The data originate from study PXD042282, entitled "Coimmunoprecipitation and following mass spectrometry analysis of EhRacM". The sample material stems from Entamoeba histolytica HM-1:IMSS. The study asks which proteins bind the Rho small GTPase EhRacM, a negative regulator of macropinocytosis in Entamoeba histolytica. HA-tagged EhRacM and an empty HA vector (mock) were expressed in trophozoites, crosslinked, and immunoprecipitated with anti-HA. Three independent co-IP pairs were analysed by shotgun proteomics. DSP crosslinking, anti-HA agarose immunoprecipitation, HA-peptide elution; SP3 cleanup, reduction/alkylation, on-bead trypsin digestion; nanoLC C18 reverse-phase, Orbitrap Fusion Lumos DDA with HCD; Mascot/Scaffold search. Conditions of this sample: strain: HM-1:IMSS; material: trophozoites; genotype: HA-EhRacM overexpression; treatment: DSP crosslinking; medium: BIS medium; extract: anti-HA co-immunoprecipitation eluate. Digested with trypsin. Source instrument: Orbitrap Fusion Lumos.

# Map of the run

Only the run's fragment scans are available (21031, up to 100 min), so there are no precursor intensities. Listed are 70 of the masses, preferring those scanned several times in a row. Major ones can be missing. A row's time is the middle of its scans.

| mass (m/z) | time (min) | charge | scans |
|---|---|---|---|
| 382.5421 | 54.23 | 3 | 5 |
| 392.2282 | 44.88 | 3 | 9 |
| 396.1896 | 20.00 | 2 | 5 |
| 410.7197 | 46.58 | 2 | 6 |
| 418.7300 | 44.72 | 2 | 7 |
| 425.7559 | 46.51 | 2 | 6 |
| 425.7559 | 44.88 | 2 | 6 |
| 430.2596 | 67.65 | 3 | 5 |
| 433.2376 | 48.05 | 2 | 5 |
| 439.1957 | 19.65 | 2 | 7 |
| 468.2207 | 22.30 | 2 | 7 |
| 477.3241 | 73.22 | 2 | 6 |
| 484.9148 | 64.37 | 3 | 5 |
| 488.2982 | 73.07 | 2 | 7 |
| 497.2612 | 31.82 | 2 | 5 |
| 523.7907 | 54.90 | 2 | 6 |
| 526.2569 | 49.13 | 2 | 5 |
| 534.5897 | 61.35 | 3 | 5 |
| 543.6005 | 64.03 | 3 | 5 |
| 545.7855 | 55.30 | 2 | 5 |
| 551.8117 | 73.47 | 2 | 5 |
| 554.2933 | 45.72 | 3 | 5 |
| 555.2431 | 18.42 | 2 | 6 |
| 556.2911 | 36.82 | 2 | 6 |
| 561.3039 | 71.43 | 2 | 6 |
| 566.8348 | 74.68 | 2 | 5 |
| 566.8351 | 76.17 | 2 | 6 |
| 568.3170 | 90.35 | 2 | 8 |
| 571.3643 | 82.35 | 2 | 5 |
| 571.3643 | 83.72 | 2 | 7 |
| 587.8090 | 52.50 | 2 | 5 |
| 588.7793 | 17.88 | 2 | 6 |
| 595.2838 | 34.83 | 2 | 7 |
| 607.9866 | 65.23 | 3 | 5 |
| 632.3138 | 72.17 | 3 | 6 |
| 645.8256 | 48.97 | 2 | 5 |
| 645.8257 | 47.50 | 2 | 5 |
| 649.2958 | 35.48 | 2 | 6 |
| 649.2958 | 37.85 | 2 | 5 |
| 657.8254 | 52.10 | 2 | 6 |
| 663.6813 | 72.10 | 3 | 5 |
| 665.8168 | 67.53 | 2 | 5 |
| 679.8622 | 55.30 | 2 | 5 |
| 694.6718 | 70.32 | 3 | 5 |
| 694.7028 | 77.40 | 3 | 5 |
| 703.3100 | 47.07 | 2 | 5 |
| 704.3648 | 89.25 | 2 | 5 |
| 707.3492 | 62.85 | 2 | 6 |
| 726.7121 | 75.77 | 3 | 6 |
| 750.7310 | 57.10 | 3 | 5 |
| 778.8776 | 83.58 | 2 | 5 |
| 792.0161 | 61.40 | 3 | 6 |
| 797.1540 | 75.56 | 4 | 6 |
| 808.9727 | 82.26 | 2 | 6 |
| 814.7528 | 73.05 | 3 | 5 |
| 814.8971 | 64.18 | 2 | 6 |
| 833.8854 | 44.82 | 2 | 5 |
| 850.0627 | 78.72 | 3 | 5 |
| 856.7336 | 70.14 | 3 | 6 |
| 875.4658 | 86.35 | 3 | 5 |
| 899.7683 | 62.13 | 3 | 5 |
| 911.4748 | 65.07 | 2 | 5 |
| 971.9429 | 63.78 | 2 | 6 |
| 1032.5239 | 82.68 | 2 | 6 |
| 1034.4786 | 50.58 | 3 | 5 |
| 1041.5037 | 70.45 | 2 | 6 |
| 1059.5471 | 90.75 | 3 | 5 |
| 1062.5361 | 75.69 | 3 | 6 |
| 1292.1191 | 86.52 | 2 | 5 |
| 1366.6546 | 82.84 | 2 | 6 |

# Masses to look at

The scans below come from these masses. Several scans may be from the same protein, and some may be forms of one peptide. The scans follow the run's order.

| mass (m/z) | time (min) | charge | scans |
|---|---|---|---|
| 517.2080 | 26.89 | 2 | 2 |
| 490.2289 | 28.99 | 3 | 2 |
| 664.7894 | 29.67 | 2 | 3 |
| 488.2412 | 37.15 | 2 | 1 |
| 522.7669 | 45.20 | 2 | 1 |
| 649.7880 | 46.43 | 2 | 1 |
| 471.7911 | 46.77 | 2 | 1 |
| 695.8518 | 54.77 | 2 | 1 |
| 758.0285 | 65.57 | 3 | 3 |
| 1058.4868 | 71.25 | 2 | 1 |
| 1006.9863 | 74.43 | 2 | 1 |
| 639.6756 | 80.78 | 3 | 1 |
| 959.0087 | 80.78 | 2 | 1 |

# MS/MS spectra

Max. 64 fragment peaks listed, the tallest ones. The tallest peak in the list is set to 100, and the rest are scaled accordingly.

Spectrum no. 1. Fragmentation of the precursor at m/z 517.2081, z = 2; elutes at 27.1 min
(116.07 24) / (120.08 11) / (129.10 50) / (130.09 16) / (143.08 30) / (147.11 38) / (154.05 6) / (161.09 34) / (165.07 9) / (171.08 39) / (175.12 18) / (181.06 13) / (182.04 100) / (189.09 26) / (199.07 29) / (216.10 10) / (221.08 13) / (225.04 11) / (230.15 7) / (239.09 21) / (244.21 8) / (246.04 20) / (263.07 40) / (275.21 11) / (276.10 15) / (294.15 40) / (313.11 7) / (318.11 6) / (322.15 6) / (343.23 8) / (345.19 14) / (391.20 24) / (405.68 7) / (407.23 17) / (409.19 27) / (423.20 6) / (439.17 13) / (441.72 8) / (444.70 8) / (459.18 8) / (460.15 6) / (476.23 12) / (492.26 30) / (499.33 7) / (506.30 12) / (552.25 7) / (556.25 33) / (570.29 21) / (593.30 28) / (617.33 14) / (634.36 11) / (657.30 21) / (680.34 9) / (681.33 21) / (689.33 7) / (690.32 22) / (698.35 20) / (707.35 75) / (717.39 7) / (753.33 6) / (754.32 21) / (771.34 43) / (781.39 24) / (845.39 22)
Best candidate: DM(+15.99)NTFSM(+15.99)R
Assignment confidence: 0.99
From: Nucleolar protein 56 (EHI_122740, C4M5N2)
Fragment assignments: y6-CH4SO (707.35); y6 (771.34); b2 (263.07); y4 (556.25); y4-CH4SO (492.26); b2-CH4SO (199.07); y5-CH4SO (593.30); y3 (409.19); y5 (657.30); y6-NH3 (754.32); y1 (175.12); y3-CH4SO (345.19); immonium F (120.08); b3-CH4SO (313.11); y2 (322.15); b4-H2O (460.15); y6-H2O (753.33)
Looks chimeric with: STM(+15.99)QYIM(+15.99)K/2 at m/z 517.24, with y1 (147.11); b2 (189.09); y2 (294.15); y3 (407.23); y4 (570.29); y5 (698.35); y6 (845.39)

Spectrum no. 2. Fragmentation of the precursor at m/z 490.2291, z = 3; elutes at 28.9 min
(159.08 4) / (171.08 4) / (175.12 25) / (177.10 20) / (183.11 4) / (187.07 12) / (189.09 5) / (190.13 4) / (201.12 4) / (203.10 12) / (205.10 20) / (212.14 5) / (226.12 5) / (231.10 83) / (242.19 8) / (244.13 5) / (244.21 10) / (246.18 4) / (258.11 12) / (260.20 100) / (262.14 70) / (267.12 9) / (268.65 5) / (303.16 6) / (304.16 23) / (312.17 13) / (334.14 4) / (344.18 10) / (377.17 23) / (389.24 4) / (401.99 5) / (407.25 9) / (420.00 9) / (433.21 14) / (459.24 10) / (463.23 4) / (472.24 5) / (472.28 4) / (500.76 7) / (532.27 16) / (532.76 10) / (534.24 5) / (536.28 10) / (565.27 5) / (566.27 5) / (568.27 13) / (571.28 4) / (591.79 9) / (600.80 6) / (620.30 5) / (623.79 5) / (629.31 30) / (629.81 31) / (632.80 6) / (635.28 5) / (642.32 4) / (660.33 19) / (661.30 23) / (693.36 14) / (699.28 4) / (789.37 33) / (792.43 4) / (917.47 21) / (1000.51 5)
Best candidate: FGEAM(+15.99)KEQVEER
Assignment confidence: 0.99
From: Nucleolar protein 56 (EHI_122740, C4M5N2)
Fragment assignments: y6 (789.37); y11-CH4SO²⁺ iso1 (629.81); y11-CH4SO²⁺ (629.31); y1 (175.12); y2 (304.16); y11²⁺ (661.30); y7 (917.47); a2 (177.10); b2 (205.10); y5 (660.33); y4 (532.27); y3 (433.21); y9²⁺ (568.27); int(GEA) (258.11); y7²⁺ (459.24); y9-CH4SO²⁺ (536.28); y8²⁺ (532.76); y8-CH4SO²⁺ (500.76); y10-CH4SO²⁺ (600.80); y10²⁺ (632.80); y10-H2O²⁺ (623.79); y8-CH4SO (1000.51); b3 (334.14); y5-H2O (642.32)

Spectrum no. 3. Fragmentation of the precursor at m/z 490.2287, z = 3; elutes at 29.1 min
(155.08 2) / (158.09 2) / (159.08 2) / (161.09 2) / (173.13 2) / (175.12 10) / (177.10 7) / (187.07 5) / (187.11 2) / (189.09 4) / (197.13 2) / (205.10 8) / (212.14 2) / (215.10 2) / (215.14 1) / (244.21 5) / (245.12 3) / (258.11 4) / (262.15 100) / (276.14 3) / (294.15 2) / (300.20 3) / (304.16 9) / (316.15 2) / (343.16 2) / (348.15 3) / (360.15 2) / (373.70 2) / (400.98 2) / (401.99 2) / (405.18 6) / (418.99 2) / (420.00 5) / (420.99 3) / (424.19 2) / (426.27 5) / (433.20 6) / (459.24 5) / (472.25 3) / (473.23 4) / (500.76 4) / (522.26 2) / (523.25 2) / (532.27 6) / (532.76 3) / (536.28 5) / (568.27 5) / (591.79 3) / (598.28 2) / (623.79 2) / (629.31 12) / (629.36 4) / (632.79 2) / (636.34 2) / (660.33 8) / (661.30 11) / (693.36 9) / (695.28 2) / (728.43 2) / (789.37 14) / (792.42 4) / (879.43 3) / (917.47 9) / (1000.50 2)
The same precursor as scan 2 and at about the same time. Recurring here: that scan's y5, y6, y7, y7²⁺, y8²⁺, y9²⁺, y10²⁺ and y11²⁺.
Best candidate: FGEAM(+15.99)KEQVEER
Assignment confidence: 0.99
From: Nucleolar protein 56 (EHI_122740, C4M5N2)
Fragment assignments: y6 (789.37); y11-CH4SO²⁺ (629.31); y11²⁺ (661.30); y1 (175.12); y7 (917.47); y2 (304.16); y5 (660.33); b2 (205.10); a2 (177.10); b4 (405.18); y3 (433.20); y4 (532.27); y9²⁺ (568.27); y9-CH4SO²⁺ (536.28); y7²⁺ (459.24); y8-CH4SO²⁺ (500.76); int(GEA) (258.11); y8²⁺ (532.76); y10²⁺ (632.79); y1-NH3 (158.09); y10-H2O²⁺ (623.79); y8-CH4SO (1000.50)

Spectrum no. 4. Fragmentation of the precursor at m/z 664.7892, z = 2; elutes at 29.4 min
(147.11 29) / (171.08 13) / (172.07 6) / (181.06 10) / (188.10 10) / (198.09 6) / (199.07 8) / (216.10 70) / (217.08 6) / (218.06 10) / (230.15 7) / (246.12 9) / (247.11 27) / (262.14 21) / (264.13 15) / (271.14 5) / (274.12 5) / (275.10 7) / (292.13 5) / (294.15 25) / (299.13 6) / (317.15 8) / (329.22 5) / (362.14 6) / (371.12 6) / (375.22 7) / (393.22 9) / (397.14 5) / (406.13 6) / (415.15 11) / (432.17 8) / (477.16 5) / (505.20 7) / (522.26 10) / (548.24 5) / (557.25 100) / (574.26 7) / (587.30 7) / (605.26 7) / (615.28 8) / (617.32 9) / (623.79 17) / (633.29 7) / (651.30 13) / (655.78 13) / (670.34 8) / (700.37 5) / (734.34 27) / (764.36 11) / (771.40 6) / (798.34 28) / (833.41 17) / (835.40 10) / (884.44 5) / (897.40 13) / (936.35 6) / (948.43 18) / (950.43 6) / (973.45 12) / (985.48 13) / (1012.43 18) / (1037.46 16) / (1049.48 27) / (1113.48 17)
Best candidate: TNTDVM(+15.99)EEVM(+15.99)K
Assignment confidence: 0.99
From: Nucleolar protein 56 (EHI_122740, C4M5N2)
Fragment assignments: y9²⁺ (557.25); b2 (216.10); y1 (147.11); y6 (798.34); y9-CH4SO (1049.48); y6-CH4SO (734.34); y2 (294.15); y8-CH4SO (948.43); y8 (1012.43); y9 (1113.48); y7-CH4SO (833.41); y7 (897.40); parent-H2O²⁺ (655.78); y5 (651.30); b4-NH3 (415.15); a2 (188.10); y4 (522.26); y3 (393.22); b4 (432.17); b3 (317.15); b2-NH3 (199.07); y2-CH4SO (230.15); int(VM(+15.99)EE) (505.20); y5-H2O (633.29); y10-H2O²⁺ (605.26); y5-CH4SO (587.30); int(TD) (217.08); int(DVM(+15.99)) (362.14); b8 (936.35); b3-H2O (299.13); b2-H2O (198.09); int(M(+15.99)EE) (406.13); y3-CH4SO (329.22); y9-H2O²⁺ (548.24)

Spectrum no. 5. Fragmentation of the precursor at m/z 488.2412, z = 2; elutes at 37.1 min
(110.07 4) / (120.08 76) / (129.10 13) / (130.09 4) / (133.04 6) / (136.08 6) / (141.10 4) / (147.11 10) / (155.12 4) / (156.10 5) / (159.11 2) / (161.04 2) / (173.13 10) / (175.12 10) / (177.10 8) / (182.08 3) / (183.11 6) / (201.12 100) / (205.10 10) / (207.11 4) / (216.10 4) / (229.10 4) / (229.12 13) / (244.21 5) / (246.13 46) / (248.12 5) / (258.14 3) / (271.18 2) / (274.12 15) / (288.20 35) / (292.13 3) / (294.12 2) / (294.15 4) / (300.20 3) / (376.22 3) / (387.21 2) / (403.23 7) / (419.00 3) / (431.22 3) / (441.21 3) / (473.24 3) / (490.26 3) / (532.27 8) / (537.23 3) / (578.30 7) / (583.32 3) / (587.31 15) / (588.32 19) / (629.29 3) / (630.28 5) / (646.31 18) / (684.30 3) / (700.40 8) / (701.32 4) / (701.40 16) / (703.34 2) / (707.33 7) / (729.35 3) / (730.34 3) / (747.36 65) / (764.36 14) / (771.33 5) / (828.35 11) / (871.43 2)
Best candidate: DITNEDLR
Assignment confidence: 0.99
From: Nucleolar protein 56 (EHI_122740, C4M5N2)
Fragment assignments: a2 (201.12); y6 (747.36); y2 (288.20); y5 (646.31); b2 (229.12); y1 (175.12); y4 (532.27); y3 (403.23); y6-H2O (729.35); y6-NH3 (730.34); y5-NH3 (629.29); y2-NH3 (271.18)
Looks chimeric with: FGSFNEM(+15.99)K/2 at m/z 488.22, with y1 (147.11); b2 (205.10); b3 (292.13); y2 (294.15); y4 (537.23); y5 (684.30); y6 (771.33); y7 (828.35)

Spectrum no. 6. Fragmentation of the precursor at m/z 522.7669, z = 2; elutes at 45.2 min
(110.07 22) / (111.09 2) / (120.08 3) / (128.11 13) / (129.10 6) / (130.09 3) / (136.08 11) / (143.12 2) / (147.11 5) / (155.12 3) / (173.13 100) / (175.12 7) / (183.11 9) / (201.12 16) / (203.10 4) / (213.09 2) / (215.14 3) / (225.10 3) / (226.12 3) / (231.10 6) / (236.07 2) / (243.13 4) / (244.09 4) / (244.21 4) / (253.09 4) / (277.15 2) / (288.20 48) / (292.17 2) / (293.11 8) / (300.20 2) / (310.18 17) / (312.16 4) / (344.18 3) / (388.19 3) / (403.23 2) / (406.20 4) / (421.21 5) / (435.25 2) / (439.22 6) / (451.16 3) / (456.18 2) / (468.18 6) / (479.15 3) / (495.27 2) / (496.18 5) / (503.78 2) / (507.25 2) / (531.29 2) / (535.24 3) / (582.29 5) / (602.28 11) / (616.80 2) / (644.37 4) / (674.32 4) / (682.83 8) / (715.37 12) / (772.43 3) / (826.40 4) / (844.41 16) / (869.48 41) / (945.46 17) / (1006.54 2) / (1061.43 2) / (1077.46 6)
Best candidate: VTELYEYK
Assignment confidence: 0.99
From: Nucleolar protein 56 (EHI_122740, C4M5N2)
Fragment assignments: a2 (173.13); y2 (310.18); y7 (945.46); b2 (201.12); y6 (844.41); y5 (715.37); y4 (602.28); immonium Y (136.08); b2-H2O (183.11); int(YE) (293.11); y3 (439.22); y1-H2O (129.10); int(TE) (231.10); y3-H2O (421.21); y1 (147.11); y6-H2O (826.40); b3-H2O (312.16); int(ELY) (406.20); int(TE-CO) (203.10); int(EL) (243.13); y1-NH3 (130.09); int(TEL) (344.18); int(EL-CO) (215.14); int(ELY-H2O) (388.19); int(ELYE) (535.24); int(TELY) (507.25); int(LY) (277.15); int(YEY) (456.18); int(TE-H2O) (213.09); y2-H2O (292.17)
Looks chimeric with: SLNEDHPQLQDIR/3 at m/z 522.26, with y1 (175.12); y2 (288.20); y3 (403.23); y4 (531.29); y5 (644.37); y6 (772.43); y7 (869.48); y8 (1006.54)

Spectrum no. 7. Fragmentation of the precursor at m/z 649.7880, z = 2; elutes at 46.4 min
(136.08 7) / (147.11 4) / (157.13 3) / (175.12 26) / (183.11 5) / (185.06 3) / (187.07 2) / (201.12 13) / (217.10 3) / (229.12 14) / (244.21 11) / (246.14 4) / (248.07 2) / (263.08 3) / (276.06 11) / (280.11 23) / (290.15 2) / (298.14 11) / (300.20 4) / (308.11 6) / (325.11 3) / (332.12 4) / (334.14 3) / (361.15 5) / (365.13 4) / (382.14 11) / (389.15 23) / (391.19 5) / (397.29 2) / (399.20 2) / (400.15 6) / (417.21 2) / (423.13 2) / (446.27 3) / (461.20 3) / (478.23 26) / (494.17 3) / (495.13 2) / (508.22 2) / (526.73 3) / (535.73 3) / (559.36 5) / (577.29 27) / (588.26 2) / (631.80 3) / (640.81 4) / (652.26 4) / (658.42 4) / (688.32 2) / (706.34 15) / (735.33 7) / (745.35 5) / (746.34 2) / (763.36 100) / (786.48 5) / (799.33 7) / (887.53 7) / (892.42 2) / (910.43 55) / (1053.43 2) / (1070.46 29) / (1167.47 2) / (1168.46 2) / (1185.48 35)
Best candidate: IDC(+57.02)FGEVSTDR
Assignment confidence: 0.99
From: Nucleolar protein 56 (EHI_122740, C4M5N2)
Fragment assignments: y7 (763.36); y8 (910.43); y10 (1185.48); y9 (1070.46); y5 (577.29); y1 (175.12); y4 (478.23); b3 (389.15); int(C(+57.02)F-CO) (280.11); y6 (706.34); b2 (229.12); a2 (201.12); int(DC(+57.02)) (276.06); int(C(+57.02)F) (308.11); a3 (361.15); y3 (391.19); y7-H2O (745.35); int(C(+57.02)FG) (365.13); int(FGE) (334.14); y9-H2O²⁺ (526.73); y9²⁺ (535.73); y4-NH3 (461.20); int(C(+57.02)FGE) (494.17); y8-H2O (892.42); y2 (290.15); y10-H2O (1167.47); y6-H2O (688.32); int(DC(+57.02)-CO) (248.07); int(GE) (187.07); y9-NH3 (1053.43); y10-NH3 (1168.46); int(DC(+57.02)F) (423.13)

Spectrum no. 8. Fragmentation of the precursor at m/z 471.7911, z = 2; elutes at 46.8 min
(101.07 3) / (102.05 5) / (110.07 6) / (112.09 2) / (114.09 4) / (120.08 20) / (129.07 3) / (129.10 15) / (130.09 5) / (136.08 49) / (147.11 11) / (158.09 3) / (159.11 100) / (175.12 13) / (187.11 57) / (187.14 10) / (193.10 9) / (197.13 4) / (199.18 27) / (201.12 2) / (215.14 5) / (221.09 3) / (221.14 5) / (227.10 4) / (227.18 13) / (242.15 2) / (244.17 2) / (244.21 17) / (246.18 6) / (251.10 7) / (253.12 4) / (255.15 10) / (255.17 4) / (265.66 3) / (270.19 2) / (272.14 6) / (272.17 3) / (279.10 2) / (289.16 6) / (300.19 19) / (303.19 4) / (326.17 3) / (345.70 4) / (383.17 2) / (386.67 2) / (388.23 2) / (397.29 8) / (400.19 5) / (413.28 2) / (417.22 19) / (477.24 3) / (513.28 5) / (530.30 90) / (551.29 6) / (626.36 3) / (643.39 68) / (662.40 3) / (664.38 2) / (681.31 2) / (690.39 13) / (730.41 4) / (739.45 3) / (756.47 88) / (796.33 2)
Best candidate: SVLIIQNR
Assignment confidence: 0.99
From: Nucleolar protein 56 (EHI_122740, C4M5N2)
Fragment assignments: a2 (159.11); y4 (530.30); y6 (756.47); y5 (643.39); b2 (187.11); int(LI-CO) (199.18); y3 (417.22); b3 (300.19); y1 (175.12); int(LI) (227.18); y2 (289.16); y2-NH3 (272.14); y3-NH3 (400.19); y4-NH3 (513.28); immonium Q (101.07); y4²⁺ (265.66); y5-NH3 (626.36); y6-NH3 (739.45); y1-NH3 (158.09); int(IQ) (242.15); b4 (413.28); immonium R-NH3 (112.09)

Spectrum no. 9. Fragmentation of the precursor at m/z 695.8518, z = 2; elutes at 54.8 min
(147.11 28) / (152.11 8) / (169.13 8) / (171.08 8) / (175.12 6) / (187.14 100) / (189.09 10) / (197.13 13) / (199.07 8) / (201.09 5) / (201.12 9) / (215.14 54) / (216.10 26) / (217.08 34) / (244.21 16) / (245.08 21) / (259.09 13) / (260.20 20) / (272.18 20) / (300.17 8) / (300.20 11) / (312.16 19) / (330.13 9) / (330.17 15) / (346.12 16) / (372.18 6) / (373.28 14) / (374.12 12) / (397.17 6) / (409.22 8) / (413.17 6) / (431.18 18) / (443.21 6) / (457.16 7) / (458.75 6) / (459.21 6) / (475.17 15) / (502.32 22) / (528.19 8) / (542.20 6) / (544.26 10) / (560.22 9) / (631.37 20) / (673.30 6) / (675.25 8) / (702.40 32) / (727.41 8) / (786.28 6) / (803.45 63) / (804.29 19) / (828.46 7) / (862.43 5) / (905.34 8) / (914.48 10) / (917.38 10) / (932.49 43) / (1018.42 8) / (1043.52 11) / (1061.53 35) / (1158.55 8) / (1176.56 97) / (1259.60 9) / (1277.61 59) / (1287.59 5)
Best candidate: ITDEETAEEIIK
Assignment confidence: 0.99
From: Nucleolar protein 56 (EHI_122740, C4M5N2)
Fragment assignments: a2 (187.14); y10 (1176.56); y7 (803.45); y11 (1277.61); b2 (215.14); y8 (932.49); y9 (1061.53); int(TD) (217.08); y6 (702.40); y1 (147.11); y4 (502.32); int(DE) (245.08); y2 (260.20); y5 (631.37); b3-H2O (312.16); int(EETA) (431.18); int(TDE) (346.12); int(TDEE) (475.17); b3 (330.17); y3 (373.28); int(EE) (259.09); b2-H2O (197.13); int(DEE) (374.12); y9-H2O (1043.52); int(TD-CO) (189.09); y8-H2O (914.48); int(AEE) (330.13); y11-H2O (1259.60); int(TD-H2O) (199.07); y10-H2O (1158.55); b9 (1018.42); int(AEEI) (443.21); int(EEI) (372.18); b4 (459.21); int(AE) (201.09)

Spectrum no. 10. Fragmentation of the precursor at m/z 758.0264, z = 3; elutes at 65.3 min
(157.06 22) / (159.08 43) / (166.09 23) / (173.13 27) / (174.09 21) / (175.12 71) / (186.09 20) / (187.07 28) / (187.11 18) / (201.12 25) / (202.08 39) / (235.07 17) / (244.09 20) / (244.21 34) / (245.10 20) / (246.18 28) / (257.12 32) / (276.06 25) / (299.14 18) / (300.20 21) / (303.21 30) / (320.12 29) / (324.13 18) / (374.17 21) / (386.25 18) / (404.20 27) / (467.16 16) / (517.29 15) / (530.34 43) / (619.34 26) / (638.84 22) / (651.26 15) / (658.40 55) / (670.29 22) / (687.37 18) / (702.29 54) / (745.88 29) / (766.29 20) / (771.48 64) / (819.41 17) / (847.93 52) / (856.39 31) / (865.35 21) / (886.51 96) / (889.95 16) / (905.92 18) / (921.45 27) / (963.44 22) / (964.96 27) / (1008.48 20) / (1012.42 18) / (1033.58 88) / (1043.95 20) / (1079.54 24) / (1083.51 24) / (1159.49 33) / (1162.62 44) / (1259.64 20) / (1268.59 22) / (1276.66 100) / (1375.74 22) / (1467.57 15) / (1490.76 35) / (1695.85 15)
Best candidate: AANSSM(+15.99)GFDVNEFDLQNIKR
Assignment confidence: 0.99
From: Nucleolar protein 56 (EHI_122740, C4M5N2)
Fragment assignments: y10 (1276.66); y7 (886.51); y8 (1033.58); y1 (175.12); y6 (771.48); y5 (658.40); y14²⁺ (847.93); y9 (1162.62); y4 (530.34); int(NS) (202.08); y12 (1490.76); b3 (257.12); y2 (303.21); y12²⁺ (745.88); int(GFD) (320.12); y15²⁺ (921.45); y16²⁺ (964.96); y11 (1375.74); y10²⁺ (638.84); int(NS-CO) (174.09); y17²⁺ (1008.48); y10-NH3 (1259.64); int(AN) (186.09); int(NE) (244.09); y6²⁺ (386.25); int(SM(+15.99)) (235.07); y13²⁺ (819.41); int(M(+15.99)GFD) (467.16); y8²⁺ (517.29)

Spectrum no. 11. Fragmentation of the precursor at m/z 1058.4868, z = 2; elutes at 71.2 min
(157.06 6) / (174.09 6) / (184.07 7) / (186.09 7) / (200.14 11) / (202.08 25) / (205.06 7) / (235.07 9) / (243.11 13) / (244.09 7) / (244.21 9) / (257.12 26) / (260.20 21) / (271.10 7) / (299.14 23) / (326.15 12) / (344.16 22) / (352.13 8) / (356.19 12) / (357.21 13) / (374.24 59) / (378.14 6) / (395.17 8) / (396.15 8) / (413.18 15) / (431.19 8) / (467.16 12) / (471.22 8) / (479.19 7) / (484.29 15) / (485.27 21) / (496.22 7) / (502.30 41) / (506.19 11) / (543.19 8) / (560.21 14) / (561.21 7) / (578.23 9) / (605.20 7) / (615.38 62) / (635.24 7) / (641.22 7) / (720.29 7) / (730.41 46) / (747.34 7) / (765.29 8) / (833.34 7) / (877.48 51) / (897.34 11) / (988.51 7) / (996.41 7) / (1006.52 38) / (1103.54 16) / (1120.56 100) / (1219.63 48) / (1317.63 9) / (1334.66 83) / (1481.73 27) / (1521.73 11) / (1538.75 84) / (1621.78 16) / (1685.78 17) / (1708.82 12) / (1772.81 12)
Compared with scan 10, this peptide measures about 156.10 Da lighter. Recurring here: that scan's b3. Shifted by that mass: scan 10's y4 to 374.24 (y3 here), y5 to 502.30 (y4 here), y6 to 615.38 (y5 here), y7 to 730.41 (y6 here), y8 to 877.48 (y7 here).
Best candidate: AANSSM(+15.99)GFDVNEFDLQNIK
Assignment confidence: 0.99
From: Nucleolar protein 56 (EHI_122740, C4M5N2)
Fragment assignments: y9 (1120.56); y13 (1538.75); y11 (1334.66); y5 (615.38); y3 (374.24); y7 (877.48); y10 (1219.63); y6 (730.41); y4 (502.30); y8 (1006.52); y12 (1481.73); b3 (257.12); int(NS) (202.08); b4 (344.16); y4-NH3 (485.27); y2 (260.20); y14 (1685.78); y9-NH3 (1103.54); y14-CH4SO (1621.78); b5-H2O (413.18); y4-H2O (484.29); b6-H2O (560.21); y3-NH3 (357.21); int(QN) (243.11); int(LQN) (356.19); b4-H2O (326.15); y15-CH4SO (1708.82); y15 (1772.81); int(M(+15.99)GFD) (467.16); b9 (897.34); y13-NH3 (1521.73); int(NEFD) (506.19); int(SM(+15.99)) (235.07); y11-NH3 (1317.63); b6 (578.23); b5 (431.19); int(M(+15.99)GF) (352.13); b8-NH3 (765.29); int(DLQN) (471.22); int(AN) (186.09); y8-H2O (988.51); b10 (996.41); int(NE) (244.09); b7 (635.24); int(NS-H2O) (184.07); int(M(+15.99)G) (205.06); b9-CH4SO (833.34); int(NS-CO) (174.09)

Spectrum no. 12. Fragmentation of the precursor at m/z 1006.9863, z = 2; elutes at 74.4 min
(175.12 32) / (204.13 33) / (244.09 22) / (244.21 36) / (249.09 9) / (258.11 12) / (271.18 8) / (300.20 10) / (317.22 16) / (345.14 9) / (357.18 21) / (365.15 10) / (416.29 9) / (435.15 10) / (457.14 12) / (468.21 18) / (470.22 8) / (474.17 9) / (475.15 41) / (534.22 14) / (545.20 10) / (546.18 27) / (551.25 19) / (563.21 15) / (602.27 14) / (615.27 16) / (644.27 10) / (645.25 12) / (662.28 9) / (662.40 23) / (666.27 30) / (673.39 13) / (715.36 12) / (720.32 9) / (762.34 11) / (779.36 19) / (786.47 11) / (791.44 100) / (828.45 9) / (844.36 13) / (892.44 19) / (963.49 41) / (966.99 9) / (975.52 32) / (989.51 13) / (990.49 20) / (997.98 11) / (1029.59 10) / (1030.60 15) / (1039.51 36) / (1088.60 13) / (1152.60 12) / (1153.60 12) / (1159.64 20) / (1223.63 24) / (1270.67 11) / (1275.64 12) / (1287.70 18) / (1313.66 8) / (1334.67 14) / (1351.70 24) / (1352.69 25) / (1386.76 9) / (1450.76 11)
Best candidate: QDTM(+15.99)AVQAIFLLDQM(+15.99)EK
Assignment confidence: 0.99
From: Nucleolar protein 56 (EHI_122740, C4M5N2)
Fragment assignments: b4-NH3 (475.15); y8 (1039.51); y8-CH4SO (975.52); y5 (666.27); b5-NH3 (546.18); y11 iso1 (1352.69); y10 (1223.63); y11 (1351.70); b2 (244.09); int(LDQ) (357.18); y10-CH4SO (1159.64); y4 (551.25); y7 (892.44); y6 (779.36); y11-CH4SO (1287.70); b5 (563.21); y4-NH3 (534.22); y11-NH3 (1334.67); y5-CH4SO (602.27); y9-CH4SO (1088.60); b8-NH3 (844.36); y9 iso1 (1153.60); y9 (1152.60); b6-NH3 (645.25); y6-CH4SO (715.36); y6-NH3 (762.34); parent-H2O²⁺ (997.98); y12 (1450.76); b6-H2O (644.27); b5-H2O (545.20); int(DTM(+15.99)A) (435.15); y12-CH4SO (1386.76); b6 (662.28); b3 (345.14); b4-H2O (474.17); y7-CH4SO (828.45)

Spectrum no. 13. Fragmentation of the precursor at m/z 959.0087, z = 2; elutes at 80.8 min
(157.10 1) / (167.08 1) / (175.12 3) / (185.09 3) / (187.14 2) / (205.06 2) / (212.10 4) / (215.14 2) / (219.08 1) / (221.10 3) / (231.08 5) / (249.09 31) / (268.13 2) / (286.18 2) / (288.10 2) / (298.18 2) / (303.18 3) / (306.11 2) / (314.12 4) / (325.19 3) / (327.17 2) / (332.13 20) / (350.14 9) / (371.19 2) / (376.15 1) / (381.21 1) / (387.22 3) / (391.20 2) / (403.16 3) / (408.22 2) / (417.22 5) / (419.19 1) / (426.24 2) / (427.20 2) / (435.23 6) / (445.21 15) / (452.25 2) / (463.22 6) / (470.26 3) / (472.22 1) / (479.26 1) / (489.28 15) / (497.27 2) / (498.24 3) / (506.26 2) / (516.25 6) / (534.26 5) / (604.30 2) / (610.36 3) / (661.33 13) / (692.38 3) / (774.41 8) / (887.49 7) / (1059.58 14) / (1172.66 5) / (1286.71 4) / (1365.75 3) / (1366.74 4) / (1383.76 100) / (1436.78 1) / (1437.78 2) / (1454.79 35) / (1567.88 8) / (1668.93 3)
Best candidate: M(+15.99)TTIAPNLTALIGDSVGAR
Assignment confidence: 0.99
From: Nucleolar protein 56 (EHI_122740, C4M5N2)
Fragment assignments: y14 (1383.76); y15 (1454.79); b2 (249.09); b3-H2O (332.13); b4-H2O (445.21); y5 (489.28); y11 (1059.58); y7 (661.33); b3 (350.14); y8 (774.41); y16 (1567.88); y9 (887.49); b5-H2O (516.25); a4 (435.23); b4 (463.22); b2-H2O (231.08); b5 (534.26); y12 (1172.66); y14-NH3 (1366.74); y13 (1286.71); int(PN) (212.10); int(PNL) (325.19); a2 (221.10); y17 (1668.93); int(PNLTAL) (610.36); y3 (303.18); y1 (175.12); y14²⁺ (692.38); y14-H2O (1365.75); b2-CH4SO (185.09); int(TTIA) (387.22); b5-CH4SO (470.26); int(TI) (215.14); int(PNLTA) (497.27); int(TIA) (286.18); int(PNLT) (426.24); y15-NH3 (1437.78); int(TI-CO) (187.14); a5 (506.26); y6 (604.30); y15-H2O (1436.78); int(VG) (157.10)

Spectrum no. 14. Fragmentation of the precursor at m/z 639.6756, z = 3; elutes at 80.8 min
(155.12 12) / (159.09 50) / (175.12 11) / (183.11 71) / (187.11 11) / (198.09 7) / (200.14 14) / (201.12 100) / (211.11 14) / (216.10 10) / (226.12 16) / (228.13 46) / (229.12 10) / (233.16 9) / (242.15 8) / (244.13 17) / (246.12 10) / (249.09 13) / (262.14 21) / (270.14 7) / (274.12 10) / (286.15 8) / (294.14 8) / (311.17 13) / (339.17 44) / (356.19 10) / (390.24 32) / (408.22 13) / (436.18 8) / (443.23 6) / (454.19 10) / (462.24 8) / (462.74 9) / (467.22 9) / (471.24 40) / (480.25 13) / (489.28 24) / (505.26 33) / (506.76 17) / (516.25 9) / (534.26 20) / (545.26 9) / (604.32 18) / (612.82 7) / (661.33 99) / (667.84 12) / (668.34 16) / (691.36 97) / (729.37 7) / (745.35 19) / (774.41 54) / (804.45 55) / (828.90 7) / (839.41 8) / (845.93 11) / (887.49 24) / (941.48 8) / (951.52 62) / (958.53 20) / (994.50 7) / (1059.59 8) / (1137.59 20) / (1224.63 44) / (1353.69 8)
The same neutral mass as scan 13, in a different charge state and at about the same time. Shared peaks include that scan's b2, b5, y1, y5, y7, y8, y9 and y11.
Best candidate: M(+15.99)TTIAPNLTALIGDSVGAR
Assignment confidence: 0.99
From: Nucleolar protein 56 (EHI_122740, C4M5N2)
Fragment assignments: y7 (661.33); y8 (774.41); int(VGA) (228.13); y9 (887.49); y5 (489.28); y10 (958.53); b5 (534.26); b7 (745.35); int(SVG) (244.13); int(SVG-H2O) (226.12); b2 (249.09); y1 (175.12); b5-H2O (516.25); y11 (1059.59); y3-NH3 (286.15); b9-H2O (941.48); y6-NH3²⁺ (294.14)

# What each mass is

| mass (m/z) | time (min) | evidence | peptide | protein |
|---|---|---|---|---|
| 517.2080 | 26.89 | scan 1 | DM(+15.99)NTFSM(+15.99)R | Nucleolar protein 56 (C4M5N2) |
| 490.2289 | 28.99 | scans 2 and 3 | FGEAM(+15.99)KEQVEER | Nucleolar protein 56 (C4M5N2) |
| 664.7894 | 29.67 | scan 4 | TNTDVM(+15.99)EEVM(+15.99)K | Nucleolar protein 56 (C4M5N2) |
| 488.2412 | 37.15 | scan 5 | DITNEDLR | Nucleolar protein 56 (C4M5N2) |
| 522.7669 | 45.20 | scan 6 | VTELYEYK | Nucleolar protein 56 (C4M5N2) |
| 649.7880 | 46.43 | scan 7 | IDC(+57.02)FGEVSTDR | Nucleolar protein 56 (C4M5N2) |
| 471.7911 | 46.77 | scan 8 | SVLIIQNR | Nucleolar protein 56 (C4M5N2) |
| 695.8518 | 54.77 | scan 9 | ITDEETAEEIIK | Nucleolar protein 56 (C4M5N2) |
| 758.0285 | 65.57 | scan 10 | AANSSM(+15.99)GFDVNEFDLQNIKR | Nucleolar protein 56 (C4M5N2) |
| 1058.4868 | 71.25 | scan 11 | AANSSM(+15.99)GFDVNEFDLQNIK | Nucleolar protein 56 (C4M5N2) |
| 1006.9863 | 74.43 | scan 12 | QDTM(+15.99)AVQAIFLLDQM(+15.99)EK | Nucleolar protein 56 (C4M5N2) |
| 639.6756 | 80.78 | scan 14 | M(+15.99)TTIAPNLTALIGDSVGAR | Nucleolar protein 56 (C4M5N2) |
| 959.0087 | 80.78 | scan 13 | M(+15.99)TTIAPNLTALIGDSVGAR | Nucleolar protein 56 (C4M5N2) |

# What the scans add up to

- Scans 1, 2, 3, 4, 5, 6, 7, 8, 9, 10, 11, 12, 13 and 14: 12 peptides of Nucleolar protein 56 (EHI_122740, C4M5N2). These scans cover residues 129-136, 158-182, 208-215, 229-260, 265-272, 283-301, 376-398 and 410-420 of its 453 residues.